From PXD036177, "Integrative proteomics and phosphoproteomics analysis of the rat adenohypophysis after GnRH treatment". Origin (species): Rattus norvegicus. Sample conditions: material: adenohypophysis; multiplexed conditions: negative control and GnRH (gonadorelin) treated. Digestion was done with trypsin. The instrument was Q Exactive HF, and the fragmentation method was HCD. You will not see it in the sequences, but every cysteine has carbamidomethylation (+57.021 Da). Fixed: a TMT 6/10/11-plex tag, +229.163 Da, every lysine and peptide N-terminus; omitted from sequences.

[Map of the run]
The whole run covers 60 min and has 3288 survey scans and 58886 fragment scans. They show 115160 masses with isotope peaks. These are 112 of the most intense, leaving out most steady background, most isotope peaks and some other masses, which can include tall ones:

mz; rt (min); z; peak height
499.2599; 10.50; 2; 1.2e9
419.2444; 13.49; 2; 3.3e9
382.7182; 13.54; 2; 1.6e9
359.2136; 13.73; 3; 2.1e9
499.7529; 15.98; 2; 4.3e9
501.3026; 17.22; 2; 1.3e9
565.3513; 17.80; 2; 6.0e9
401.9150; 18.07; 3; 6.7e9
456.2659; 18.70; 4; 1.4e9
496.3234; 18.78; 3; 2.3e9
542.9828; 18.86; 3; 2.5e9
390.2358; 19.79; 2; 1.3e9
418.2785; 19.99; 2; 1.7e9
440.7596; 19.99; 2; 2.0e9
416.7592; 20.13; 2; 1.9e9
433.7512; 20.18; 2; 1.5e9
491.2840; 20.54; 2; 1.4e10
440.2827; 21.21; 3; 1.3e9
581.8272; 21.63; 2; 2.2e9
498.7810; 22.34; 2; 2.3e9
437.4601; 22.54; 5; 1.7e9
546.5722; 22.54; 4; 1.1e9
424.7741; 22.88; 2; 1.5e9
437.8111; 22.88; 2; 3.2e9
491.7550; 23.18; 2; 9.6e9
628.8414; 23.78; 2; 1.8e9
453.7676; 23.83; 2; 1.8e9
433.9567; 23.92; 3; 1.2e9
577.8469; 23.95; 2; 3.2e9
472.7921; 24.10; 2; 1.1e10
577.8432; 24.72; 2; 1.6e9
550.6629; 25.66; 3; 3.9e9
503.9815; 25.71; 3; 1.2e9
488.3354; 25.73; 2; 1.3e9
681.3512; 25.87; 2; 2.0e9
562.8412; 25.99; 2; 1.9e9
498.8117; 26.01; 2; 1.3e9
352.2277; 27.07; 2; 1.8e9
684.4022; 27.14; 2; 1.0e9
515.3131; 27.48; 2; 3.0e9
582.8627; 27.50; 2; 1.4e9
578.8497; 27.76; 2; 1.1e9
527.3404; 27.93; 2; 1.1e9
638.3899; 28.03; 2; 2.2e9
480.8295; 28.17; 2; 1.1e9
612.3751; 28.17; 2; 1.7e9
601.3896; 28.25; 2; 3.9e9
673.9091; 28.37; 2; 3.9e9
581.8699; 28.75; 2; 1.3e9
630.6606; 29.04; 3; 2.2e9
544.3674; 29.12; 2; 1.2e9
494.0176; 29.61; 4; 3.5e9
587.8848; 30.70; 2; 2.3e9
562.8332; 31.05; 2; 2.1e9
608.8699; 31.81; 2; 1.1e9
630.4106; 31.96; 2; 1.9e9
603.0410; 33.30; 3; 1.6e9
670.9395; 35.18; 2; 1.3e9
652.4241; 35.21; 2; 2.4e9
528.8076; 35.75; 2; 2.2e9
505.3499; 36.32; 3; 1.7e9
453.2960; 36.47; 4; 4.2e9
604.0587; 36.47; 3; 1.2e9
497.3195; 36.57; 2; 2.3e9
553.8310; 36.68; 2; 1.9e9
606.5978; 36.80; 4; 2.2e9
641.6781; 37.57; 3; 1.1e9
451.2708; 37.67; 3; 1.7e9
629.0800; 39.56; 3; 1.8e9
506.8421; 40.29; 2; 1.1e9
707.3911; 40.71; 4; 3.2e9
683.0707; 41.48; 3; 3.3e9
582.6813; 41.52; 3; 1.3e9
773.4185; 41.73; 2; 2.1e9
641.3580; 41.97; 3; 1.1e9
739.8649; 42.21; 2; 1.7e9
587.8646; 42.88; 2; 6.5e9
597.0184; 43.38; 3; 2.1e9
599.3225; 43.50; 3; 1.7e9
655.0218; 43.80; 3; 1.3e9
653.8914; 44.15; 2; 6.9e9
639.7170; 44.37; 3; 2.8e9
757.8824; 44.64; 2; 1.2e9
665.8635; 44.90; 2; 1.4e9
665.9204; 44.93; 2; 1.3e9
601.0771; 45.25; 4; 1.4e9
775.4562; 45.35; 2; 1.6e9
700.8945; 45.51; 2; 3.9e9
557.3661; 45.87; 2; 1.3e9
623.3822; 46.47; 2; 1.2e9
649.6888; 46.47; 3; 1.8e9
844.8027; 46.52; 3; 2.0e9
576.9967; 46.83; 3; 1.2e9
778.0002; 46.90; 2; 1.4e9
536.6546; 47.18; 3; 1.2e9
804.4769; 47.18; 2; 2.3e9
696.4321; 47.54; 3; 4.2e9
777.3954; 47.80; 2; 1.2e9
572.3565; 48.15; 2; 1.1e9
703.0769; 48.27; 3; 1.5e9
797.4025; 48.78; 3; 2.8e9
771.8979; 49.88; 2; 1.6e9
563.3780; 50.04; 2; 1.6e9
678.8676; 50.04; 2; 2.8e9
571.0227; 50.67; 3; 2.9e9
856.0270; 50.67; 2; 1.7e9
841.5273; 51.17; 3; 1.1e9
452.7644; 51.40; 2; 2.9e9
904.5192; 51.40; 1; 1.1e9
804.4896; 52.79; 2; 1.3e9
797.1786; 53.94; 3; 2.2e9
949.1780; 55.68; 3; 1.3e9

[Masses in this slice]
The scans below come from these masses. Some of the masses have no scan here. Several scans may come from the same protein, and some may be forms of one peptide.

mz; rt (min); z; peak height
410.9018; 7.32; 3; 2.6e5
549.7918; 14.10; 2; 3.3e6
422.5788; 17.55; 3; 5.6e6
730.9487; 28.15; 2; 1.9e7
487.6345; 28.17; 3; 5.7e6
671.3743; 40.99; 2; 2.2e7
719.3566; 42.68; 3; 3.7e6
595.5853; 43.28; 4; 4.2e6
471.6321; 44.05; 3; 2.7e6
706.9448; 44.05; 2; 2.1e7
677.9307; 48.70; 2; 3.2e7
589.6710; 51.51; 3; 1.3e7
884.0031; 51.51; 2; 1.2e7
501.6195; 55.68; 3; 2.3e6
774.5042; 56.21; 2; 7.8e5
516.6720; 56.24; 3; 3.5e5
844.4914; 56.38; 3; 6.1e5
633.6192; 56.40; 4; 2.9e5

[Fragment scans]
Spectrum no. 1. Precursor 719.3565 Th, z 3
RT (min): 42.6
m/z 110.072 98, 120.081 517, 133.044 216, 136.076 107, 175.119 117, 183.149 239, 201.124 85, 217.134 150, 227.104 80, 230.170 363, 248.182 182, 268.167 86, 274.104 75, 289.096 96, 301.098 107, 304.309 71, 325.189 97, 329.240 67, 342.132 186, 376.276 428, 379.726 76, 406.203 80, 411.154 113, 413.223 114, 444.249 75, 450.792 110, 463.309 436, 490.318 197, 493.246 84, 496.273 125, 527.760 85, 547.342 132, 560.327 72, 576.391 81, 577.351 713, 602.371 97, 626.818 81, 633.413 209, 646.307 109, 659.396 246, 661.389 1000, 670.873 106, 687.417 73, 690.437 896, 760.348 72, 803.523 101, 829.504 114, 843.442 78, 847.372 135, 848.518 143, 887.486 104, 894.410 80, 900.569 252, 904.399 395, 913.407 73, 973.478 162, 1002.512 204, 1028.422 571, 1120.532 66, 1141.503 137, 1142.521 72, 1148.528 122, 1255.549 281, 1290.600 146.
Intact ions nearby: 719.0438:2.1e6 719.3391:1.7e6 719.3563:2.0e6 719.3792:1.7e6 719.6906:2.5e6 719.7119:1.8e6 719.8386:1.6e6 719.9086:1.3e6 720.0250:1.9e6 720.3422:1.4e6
First choice: DWDNSGPFCGTISNK
Confidence: 0.99
Other candidates: n/a
Ion assignments: immonium F = 120.081 | immonium C(cam) = 133.044 | tag ion = 230.170 | y1 = 376.276 | y2 = 490.318 | y3-NH3 = 560.327 | y3 = 577.351 | b3 = 646.307 | y4 = 690.437 | b4 = 760.348 | b5 = 847.372 | y6 = 848.518 | b6 = 904.399 | a8 = 1120.532 | b8 = 1148.528

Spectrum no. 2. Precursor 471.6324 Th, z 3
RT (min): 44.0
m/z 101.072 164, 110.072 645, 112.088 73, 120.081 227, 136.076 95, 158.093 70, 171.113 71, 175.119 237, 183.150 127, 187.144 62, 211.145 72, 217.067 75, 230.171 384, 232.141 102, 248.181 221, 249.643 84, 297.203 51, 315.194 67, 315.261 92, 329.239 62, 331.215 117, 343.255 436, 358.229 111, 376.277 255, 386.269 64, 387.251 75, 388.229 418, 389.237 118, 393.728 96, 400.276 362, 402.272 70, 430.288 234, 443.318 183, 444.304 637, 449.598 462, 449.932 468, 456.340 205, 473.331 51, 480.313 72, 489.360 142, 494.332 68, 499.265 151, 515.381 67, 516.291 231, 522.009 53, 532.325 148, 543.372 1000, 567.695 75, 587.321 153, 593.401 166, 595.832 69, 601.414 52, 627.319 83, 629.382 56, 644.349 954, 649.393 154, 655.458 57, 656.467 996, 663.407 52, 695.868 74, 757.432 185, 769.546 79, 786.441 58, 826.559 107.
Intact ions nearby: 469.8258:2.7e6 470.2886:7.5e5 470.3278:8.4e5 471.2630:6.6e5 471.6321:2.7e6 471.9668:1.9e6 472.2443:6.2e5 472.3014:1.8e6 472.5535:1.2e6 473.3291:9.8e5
First choice: TLVLIGAQGVGR
Confidence: 0.99
Other candidates: n/a
Ion assignments: immonium Q = 101.072 | immonium R-NH3 = 112.088 | y1-NH3 = 158.093 | internal IG = 171.113 | y1 = 175.119 | tag ion = 230.171 | y2 = 232.141 | b1 = 331.215 | y4 = 388.229 | b2 = 444.304 | y5-NH3 = 499.265 | a3 = 515.381 | y5 = 516.291 | b3 = 543.372 | y6 = 587.321 | y7-NH3 = 627.319 | y7 = 644.349 | y8 = 757.432 | b5 = 769.546 | b6 = 826.559

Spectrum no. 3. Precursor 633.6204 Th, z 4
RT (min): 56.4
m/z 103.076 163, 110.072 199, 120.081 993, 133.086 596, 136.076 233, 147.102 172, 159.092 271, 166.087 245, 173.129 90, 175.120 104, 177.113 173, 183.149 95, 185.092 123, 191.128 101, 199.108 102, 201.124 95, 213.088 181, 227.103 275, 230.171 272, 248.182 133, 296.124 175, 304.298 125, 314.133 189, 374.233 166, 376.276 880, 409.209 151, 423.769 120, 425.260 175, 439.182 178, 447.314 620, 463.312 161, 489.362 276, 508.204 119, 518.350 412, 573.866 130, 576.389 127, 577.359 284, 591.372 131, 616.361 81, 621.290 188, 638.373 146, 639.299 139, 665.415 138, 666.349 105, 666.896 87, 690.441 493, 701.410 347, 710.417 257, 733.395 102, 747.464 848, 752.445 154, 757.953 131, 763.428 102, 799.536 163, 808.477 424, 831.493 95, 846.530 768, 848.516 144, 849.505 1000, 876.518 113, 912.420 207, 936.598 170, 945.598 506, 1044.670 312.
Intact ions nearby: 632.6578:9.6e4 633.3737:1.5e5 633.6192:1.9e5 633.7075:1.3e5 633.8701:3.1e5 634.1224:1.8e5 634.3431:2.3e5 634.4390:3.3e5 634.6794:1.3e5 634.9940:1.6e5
First choice: SFLIGVVVPDPESLPSFAAK
Confidence: 0.99
Other candidates: n/a
Ion assignments: immonium F = 120.081 | internal SL-CO = 173.129 | internal PS = 185.092 | internal PE-CO = 199.108 | internal SL = 201.124 | internal PD = 213.088 | internal PE = 227.103 | tag ion = 230.171 | internal PES-H2O = 296.124 | internal PES = 314.133 | y1 = 376.276 | internal VPDP = 409.209 | y6 2+ = 425.260 | internal PDPE = 439.182 | y2 = 447.314 | y3 = 518.350 | b3 = 577.359 | internal PDPESL = 639.299 | y4 = 665.415 | b4 = 690.441 | b5 = 747.464 | y5 = 752.445 | y6-H2O = 831.493 | b6 = 846.530 | y6 = 849.505 | b7 = 945.598 | b8 = 1044.670

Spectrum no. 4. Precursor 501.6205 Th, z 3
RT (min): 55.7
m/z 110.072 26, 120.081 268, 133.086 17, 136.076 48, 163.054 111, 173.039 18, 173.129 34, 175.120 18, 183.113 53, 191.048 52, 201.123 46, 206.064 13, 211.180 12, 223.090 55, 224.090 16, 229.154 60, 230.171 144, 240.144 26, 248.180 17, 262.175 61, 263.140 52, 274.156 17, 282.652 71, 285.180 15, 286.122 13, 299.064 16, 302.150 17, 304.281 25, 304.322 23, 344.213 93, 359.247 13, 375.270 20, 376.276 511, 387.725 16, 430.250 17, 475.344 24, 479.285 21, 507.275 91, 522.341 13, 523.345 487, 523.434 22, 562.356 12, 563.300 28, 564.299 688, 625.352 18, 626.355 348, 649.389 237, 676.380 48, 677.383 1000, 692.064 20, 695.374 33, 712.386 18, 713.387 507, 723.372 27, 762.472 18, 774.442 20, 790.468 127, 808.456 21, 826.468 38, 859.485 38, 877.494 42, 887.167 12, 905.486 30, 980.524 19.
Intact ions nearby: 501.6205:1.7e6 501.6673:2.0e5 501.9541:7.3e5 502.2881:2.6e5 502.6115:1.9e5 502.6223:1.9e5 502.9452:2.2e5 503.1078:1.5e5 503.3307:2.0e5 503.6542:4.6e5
First choice: unassigned

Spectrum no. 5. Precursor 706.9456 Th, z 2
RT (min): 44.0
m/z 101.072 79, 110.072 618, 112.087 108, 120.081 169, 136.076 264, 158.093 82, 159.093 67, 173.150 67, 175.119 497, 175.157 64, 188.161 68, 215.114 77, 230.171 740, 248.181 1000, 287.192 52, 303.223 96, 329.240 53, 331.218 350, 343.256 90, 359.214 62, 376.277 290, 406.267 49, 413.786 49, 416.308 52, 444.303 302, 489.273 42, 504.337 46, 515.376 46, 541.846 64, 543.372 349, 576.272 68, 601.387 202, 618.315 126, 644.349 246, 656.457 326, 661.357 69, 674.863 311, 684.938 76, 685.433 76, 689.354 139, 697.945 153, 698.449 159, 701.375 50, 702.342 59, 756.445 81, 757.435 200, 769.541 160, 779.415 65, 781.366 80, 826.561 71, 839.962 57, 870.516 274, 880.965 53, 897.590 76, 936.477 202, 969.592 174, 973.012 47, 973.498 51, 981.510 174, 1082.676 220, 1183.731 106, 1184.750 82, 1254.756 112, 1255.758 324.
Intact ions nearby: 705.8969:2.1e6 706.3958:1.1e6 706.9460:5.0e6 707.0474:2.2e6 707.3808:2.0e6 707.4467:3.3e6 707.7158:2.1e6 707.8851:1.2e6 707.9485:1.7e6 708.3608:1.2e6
The same neutral mass as scan 2, at another charge and at about the same time. The peaks in common include that scan's b1, b2, b3, b5, b6, y1, y7 and y8.
First choice: TLVLIGAQGVGR
Confidence: 0.99
Other candidates: n/a
Ion assignments: immonium Q = 101.072 | immonium R-NH3 = 112.087 | y1-NH3 = 158.093 | y1 = 175.119 | y2-NH3 = 215.114 | tag ion = 230.171 | a1 = 303.223 | b1 = 331.218 | a2 = 416.308 | b2 = 444.303 | a3 = 515.376 | y11 2+ = 541.846 | b3 = 543.372 | y7 = 644.349 | b4 = 656.457 | p-H2O 2+ = 697.945 | p-H2O 2+ M+1 = 698.449 | y8 = 757.435 | b5 = 769.541 | b6 = 826.561 | y9 = 870.516 | b7 = 897.590 | y10 = 969.592 | b9 = 1082.676

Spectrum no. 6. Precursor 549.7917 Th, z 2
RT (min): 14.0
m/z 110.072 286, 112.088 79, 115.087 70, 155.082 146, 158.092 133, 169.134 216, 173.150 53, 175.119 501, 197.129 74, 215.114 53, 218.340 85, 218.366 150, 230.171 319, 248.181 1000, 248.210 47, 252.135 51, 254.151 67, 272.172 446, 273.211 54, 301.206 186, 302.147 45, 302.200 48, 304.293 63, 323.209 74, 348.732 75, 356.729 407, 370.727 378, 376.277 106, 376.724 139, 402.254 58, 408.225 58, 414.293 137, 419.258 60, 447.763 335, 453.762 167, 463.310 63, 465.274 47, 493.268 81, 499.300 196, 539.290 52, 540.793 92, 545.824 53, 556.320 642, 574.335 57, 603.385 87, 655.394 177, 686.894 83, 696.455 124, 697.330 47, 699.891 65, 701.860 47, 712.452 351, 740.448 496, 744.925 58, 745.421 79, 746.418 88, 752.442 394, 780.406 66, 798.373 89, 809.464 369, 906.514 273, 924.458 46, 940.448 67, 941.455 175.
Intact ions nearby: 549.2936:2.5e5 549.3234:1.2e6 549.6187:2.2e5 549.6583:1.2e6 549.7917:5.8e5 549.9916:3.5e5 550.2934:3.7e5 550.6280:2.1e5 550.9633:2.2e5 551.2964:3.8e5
First choice: ATFSGSSGR
Confidence: 0.90
Other candidates: n/a
Ion assignments: immonium R-NH3 = 112.088 | y1-NH3 = 158.092 | y1 = 175.119 | y2-NH3 = 215.114 | tag ion = 230.171 | a1 = 273.211 | b1 = 301.206 | y3-NH3 = 302.147 | b2 = 402.254 | y7 = 697.330 | b6 = 780.406 | y8 = 798.373 | b8 = 924.458

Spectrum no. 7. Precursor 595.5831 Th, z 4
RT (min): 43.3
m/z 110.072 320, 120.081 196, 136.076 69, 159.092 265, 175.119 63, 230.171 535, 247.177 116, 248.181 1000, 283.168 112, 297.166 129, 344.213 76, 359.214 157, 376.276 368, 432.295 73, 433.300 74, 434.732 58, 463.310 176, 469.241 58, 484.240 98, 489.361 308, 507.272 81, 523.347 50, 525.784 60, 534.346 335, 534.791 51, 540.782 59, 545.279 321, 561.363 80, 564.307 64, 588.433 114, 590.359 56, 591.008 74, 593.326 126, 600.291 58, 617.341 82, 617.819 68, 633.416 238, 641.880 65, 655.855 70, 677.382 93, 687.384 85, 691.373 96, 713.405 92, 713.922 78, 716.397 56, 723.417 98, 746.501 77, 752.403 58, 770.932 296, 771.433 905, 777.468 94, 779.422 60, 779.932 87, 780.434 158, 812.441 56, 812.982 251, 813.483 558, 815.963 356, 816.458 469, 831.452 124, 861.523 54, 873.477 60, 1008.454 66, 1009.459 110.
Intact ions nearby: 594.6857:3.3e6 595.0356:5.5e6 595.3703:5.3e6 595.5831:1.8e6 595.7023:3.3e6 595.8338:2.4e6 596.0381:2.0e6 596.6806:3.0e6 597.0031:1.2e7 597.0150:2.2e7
First choice: EPHFQSLLEAHDIVASK
Confidence: 0.99
Other candidates: n/a
Ion assignments: immonium H = 110.072 | immonium F = 120.081 | tag ion = 230.171 | b3 2+ = 297.166 | b1 = 359.214 | y1 = 376.276 | b5 2+ = 434.732 | y2 = 463.310 | b6-H2O 2+ = 469.241 | b7-H2O 2+ = 525.784 | y3 = 534.346 | b7 2+ = 534.791 | b12 3+ = 545.279 | b3 = 593.326 | y4 = 633.416 | b9 2+ = 655.855 | b10 2+ = 691.373 | y5 = 746.501 | y6 = 861.523

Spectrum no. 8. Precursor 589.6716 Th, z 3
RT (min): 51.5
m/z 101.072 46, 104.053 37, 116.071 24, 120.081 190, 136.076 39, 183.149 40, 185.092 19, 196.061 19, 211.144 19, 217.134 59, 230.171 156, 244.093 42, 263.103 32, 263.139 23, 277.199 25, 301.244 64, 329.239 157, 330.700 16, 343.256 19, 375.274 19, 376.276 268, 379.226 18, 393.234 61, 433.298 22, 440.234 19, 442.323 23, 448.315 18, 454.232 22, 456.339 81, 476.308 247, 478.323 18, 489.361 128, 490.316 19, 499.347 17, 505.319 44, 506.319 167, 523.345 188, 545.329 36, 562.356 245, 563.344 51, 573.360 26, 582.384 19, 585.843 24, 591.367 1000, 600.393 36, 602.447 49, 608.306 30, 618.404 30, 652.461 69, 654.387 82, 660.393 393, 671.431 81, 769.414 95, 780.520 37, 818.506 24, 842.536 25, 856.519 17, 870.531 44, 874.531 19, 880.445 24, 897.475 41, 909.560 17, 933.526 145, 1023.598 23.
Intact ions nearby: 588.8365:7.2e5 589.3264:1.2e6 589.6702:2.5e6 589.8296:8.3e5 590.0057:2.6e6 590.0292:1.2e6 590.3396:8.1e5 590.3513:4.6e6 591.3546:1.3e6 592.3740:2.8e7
First choice: YLPGPLQDMFK
Confidence: 0.99
Other candidates: n/a
Ion assignments: immonium Q = 101.072 | immonium M = 104.053 | immonium F = 120.081 | immonium Y = 136.076 | tag ion = 230.171 | y1 = 376.276 | b1 = 393.234 | y5-H2O 2+ = 440.234 | internal PLQD = 454.232 | a2 = 478.323 | b2 = 506.319 | y2 = 523.345 | internal PGPLQD = 608.306 | y3 = 654.387 | b4 = 660.393 | y4 = 769.414 | a6 = 842.536 | b6 = 870.531 | y5-NH3 = 880.445 | y5 = 897.475

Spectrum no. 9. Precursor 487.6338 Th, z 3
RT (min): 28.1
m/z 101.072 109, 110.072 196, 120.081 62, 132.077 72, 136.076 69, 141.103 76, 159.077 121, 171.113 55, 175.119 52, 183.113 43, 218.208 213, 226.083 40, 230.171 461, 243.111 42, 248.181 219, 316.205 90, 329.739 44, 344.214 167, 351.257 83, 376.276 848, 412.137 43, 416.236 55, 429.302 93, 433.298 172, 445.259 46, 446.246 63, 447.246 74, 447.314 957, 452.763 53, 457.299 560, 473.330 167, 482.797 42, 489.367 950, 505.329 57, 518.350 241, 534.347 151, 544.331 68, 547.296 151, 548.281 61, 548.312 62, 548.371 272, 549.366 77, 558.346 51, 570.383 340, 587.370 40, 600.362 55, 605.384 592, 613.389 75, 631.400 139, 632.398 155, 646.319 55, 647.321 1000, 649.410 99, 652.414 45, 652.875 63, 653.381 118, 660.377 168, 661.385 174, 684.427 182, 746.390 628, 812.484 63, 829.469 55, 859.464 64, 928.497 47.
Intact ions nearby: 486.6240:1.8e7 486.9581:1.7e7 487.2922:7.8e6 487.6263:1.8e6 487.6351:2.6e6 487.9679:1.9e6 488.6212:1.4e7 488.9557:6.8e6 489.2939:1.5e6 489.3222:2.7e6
First choice: NLINQTTAK
Confidence: 0.99
Other candidates: n/a
Ion assignments: immonium Q = 101.072 | tag ion = 230.171 | y4-H2O 2+ = 316.205 | b1 = 344.214 | y1 = 376.276 | a2 = 429.302 | y2 = 447.314 | b2 = 457.299 | b3 = 570.383 | y4-H2O = 631.400 | y4 = 649.410 | b4 = 684.427 | b5 = 812.484

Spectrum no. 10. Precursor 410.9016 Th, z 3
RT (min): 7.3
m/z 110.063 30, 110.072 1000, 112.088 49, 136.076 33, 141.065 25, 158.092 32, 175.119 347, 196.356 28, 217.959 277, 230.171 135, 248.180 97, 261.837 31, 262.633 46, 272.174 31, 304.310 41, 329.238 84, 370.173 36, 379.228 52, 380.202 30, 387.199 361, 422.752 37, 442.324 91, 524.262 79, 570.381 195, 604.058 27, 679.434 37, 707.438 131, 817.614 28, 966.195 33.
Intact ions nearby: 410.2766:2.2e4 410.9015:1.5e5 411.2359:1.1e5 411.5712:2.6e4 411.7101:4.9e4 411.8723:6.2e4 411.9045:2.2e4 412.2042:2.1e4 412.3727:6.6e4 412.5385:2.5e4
First choice: VIQHHPDR
Confidence: 0.99
Other candidates: n/a
Ion assignments: immonium H = 110.072 | immonium R-NH3 = 112.088 | y1-NH3 = 158.092 | y1 = 175.119 | tag ion = 230.171 | y4 2+ = 262.633 | b1 = 329.238 | y3-NH3 = 370.173 | y3 = 387.199 | b5 2+ = 422.752 | b2 = 442.324 | y4 = 524.262 | b3 = 570.381 | b4 = 707.438

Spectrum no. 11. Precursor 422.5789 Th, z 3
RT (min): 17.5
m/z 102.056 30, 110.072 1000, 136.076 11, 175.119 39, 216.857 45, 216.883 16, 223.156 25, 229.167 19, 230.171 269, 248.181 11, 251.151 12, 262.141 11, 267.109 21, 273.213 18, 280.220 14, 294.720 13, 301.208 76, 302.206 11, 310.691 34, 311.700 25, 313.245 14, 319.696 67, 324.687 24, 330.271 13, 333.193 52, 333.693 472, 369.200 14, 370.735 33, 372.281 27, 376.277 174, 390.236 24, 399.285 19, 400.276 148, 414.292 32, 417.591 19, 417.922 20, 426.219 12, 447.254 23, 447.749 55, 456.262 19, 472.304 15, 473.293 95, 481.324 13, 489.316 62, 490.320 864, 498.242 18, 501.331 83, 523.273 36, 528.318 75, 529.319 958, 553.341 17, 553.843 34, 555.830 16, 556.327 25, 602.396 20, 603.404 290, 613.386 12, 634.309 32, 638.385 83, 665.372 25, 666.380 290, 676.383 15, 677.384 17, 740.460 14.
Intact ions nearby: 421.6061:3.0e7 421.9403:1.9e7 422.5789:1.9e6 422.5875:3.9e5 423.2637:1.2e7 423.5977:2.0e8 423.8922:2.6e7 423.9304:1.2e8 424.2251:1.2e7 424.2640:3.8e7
First choice: AIPASVEHGR
Confidence: 0.55
Other candidates: other (0.45)
Ion assignments: immonium E = 102.056 | immonium H = 110.072 | y1 = 175.119 | tag ion = 230.171 | a1 = 273.213 | b1 = 301.208 | y3 = 369.200 | b2 = 414.292 | y4 = 498.242

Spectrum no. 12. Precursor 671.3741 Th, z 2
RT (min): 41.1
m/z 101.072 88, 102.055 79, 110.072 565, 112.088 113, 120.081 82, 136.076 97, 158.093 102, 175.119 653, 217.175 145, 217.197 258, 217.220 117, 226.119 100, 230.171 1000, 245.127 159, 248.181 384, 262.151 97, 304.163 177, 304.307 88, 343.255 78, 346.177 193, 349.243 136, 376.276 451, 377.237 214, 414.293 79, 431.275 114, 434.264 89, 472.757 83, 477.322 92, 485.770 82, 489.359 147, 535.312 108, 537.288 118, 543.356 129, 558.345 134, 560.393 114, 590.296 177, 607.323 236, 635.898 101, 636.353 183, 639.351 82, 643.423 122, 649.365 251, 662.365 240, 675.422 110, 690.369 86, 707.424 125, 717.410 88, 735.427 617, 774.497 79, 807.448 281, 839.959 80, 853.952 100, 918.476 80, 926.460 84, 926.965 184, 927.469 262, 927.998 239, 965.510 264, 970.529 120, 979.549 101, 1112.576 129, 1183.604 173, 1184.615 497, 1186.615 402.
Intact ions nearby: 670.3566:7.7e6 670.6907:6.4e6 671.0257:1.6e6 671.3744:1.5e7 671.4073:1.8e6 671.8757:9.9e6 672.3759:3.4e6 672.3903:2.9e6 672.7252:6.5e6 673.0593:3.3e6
First choice: FGTTVPFTSR
Confidence: 0.99
Other candidates: n/a
Ion assignments: immonium R-NH3 = 112.088 | immonium F = 120.081 | y1-NH3 = 158.093 | y1 = 175.119 | tag ion = 230.171 | y2-NH3 = 245.127 | y2 = 262.151 | y5 2+ = 304.163 | y3-NH3 = 346.177 | a1 = 349.243 | b1 = 377.237 | b2 = 434.264 | b3 = 535.312 | y5-NH3 = 590.296 | y5 = 607.323 | b4 = 636.353 | p-H2O 2+ = 662.365 | b5-H2O = 717.410 | b5 = 735.427 | y7 = 807.448 | y9 = 965.510 | b7 = 979.549

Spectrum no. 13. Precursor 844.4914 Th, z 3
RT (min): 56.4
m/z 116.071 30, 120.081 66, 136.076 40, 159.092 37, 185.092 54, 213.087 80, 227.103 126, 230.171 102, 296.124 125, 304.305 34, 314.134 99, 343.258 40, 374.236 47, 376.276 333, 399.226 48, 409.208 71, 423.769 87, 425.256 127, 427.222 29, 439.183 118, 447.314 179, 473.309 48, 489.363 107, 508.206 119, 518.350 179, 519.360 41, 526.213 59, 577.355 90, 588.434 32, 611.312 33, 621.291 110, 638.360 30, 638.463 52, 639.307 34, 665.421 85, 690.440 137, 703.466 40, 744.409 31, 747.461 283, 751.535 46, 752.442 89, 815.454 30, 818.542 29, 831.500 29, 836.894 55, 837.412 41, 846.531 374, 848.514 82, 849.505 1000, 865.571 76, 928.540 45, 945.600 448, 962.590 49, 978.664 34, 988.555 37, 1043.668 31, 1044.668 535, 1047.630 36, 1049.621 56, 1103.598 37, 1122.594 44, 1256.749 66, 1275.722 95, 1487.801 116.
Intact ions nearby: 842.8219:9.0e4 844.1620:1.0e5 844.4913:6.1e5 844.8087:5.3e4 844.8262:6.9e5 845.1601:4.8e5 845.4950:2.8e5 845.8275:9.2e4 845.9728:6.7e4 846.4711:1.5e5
Same neutral mass as scan 3, at another charge and at about the same time. The peaks in common include that scan's b7, b8, y1, y2, y3, y4, y6 and y6 2+.
First choice: SFLIGVVVPDPESLPSFAAK
Confidence: 0.99
Other candidates: n/a
Ion assignments: immonium F = 120.081 | internal PS = 185.092 | internal PD = 213.087 | internal PE = 227.103 | tag ion = 230.171 | internal PES-H2O = 296.124 | internal PES = 314.134 | y1 = 376.276 | internal VPDP = 409.208 | y6 2+ = 425.256 | internal PESL = 427.222 | internal PDPE = 439.183 | y2 = 447.314 | y3 = 518.350 | internal PDPES = 526.213 | b3 = 577.355 | y10 2+ = 638.360 | y4 = 665.421 | b4 = 690.440 | y12 2+ = 744.409 | b5 = 747.461 | y6-H2O = 831.500 | b6 = 846.531 | y6 = 849.505 | b7 = 945.600 | y7 = 962.590 | b8 = 1044.668 | y8 = 1049.621 | b10 = 1256.749 | y10 = 1275.722 | y12 = 1487.801

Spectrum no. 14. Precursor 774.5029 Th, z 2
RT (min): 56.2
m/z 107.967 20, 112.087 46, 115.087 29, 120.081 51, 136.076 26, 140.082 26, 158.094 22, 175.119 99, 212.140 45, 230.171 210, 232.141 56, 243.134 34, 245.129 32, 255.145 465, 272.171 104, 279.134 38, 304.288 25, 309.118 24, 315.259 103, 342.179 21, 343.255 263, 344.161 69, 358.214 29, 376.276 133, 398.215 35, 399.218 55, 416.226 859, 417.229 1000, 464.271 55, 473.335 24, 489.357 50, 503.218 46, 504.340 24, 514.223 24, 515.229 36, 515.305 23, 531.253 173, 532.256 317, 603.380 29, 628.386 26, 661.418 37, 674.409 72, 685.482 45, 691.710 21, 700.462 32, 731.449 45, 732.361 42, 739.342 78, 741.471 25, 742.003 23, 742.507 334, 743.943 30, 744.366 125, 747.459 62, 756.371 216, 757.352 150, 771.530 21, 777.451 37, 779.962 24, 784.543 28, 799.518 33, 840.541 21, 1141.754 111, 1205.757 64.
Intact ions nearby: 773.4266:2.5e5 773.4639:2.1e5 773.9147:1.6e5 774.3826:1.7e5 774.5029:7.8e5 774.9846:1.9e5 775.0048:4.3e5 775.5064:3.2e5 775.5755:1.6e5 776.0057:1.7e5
First choice: LPFLVM[Oxidation]IIK
Confidence: 0.90
Other candidates: n/a
Ion assignments: immonium F = 120.081 | tag ion = 230.171 | a1 = 315.259 | b1 = 343.255 | y1 = 376.276 | y2 = 489.357 | y8 2+ = 603.380 | y4-CH4SO = 685.482 | b4 = 700.462 | p-CH4SO 2+ = 742.507 | a5 = 771.530 | b5 = 799.518 | y8-CH4SO = 1141.754 | y8 = 1205.757
Probable co-eluting peptide: DAVLLVFANK [z=2] - b3 = 515.305 | b4 = 628.386 | b5 = 741.471 | b6 = 840.541

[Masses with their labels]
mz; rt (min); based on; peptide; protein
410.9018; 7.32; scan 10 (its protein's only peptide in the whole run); VIQHHPDR; Thoc7 (rests on one peptide)
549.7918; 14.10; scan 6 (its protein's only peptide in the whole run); ATFSGSSGR; Irs2 (rests on one peptide)
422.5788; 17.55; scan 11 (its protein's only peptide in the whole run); AIPASVEHGR (uncertain); Hsd3b7, if the peptide is right (rests on one peptide)
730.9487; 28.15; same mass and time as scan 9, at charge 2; NLINQTTAK; Arfgef2 (or a close relative)
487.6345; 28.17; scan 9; NLINQTTAK; Arfgef2 (or a close relative)
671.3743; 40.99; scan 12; FGTTVPFTSR; Pals2
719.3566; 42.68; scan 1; DWDNSGPFCGTISNK; Pals2
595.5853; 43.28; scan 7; EPHFQSLLEAHDIVASK; Pals2
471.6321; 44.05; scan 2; TLVLIGAQGVGR; Pals2
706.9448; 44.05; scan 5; TLVLIGAQGVGR; Pals2
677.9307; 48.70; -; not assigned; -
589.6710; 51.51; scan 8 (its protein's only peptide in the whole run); YLPGPLQDMFK; Cplx1 (or a close relative) (rests on one peptide)
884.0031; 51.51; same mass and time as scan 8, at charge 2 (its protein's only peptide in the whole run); YLPGPLQDMFK; Cplx1 (or a close relative) (rests on one peptide)
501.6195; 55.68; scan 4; not assigned; -
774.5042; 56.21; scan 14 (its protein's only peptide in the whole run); LPFLVM[Oxidation]IIK; Cfap20 (rests on one peptide)
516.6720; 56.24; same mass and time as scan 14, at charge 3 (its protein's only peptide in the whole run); LPFLVM[Oxidation]IIK; Cfap20 (rests on one peptide)
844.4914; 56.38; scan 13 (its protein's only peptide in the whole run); SFLIGVVVPDPESLPSFAAK; Acsl5 (rests on one peptide)
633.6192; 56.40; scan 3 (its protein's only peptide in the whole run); SFLIGVVVPDPESLPSFAAK; Acsl5 (rests on one peptide)

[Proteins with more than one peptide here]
- Scans 1, 2, 5, 7 and 12: 4 peptides of Protein associated with LIN7 2, MAGUK p55 family member (Pals2, B5DFE0). These scans cover residues 112-128, 316-330, 366-377 and 392-401 of its 566 residues.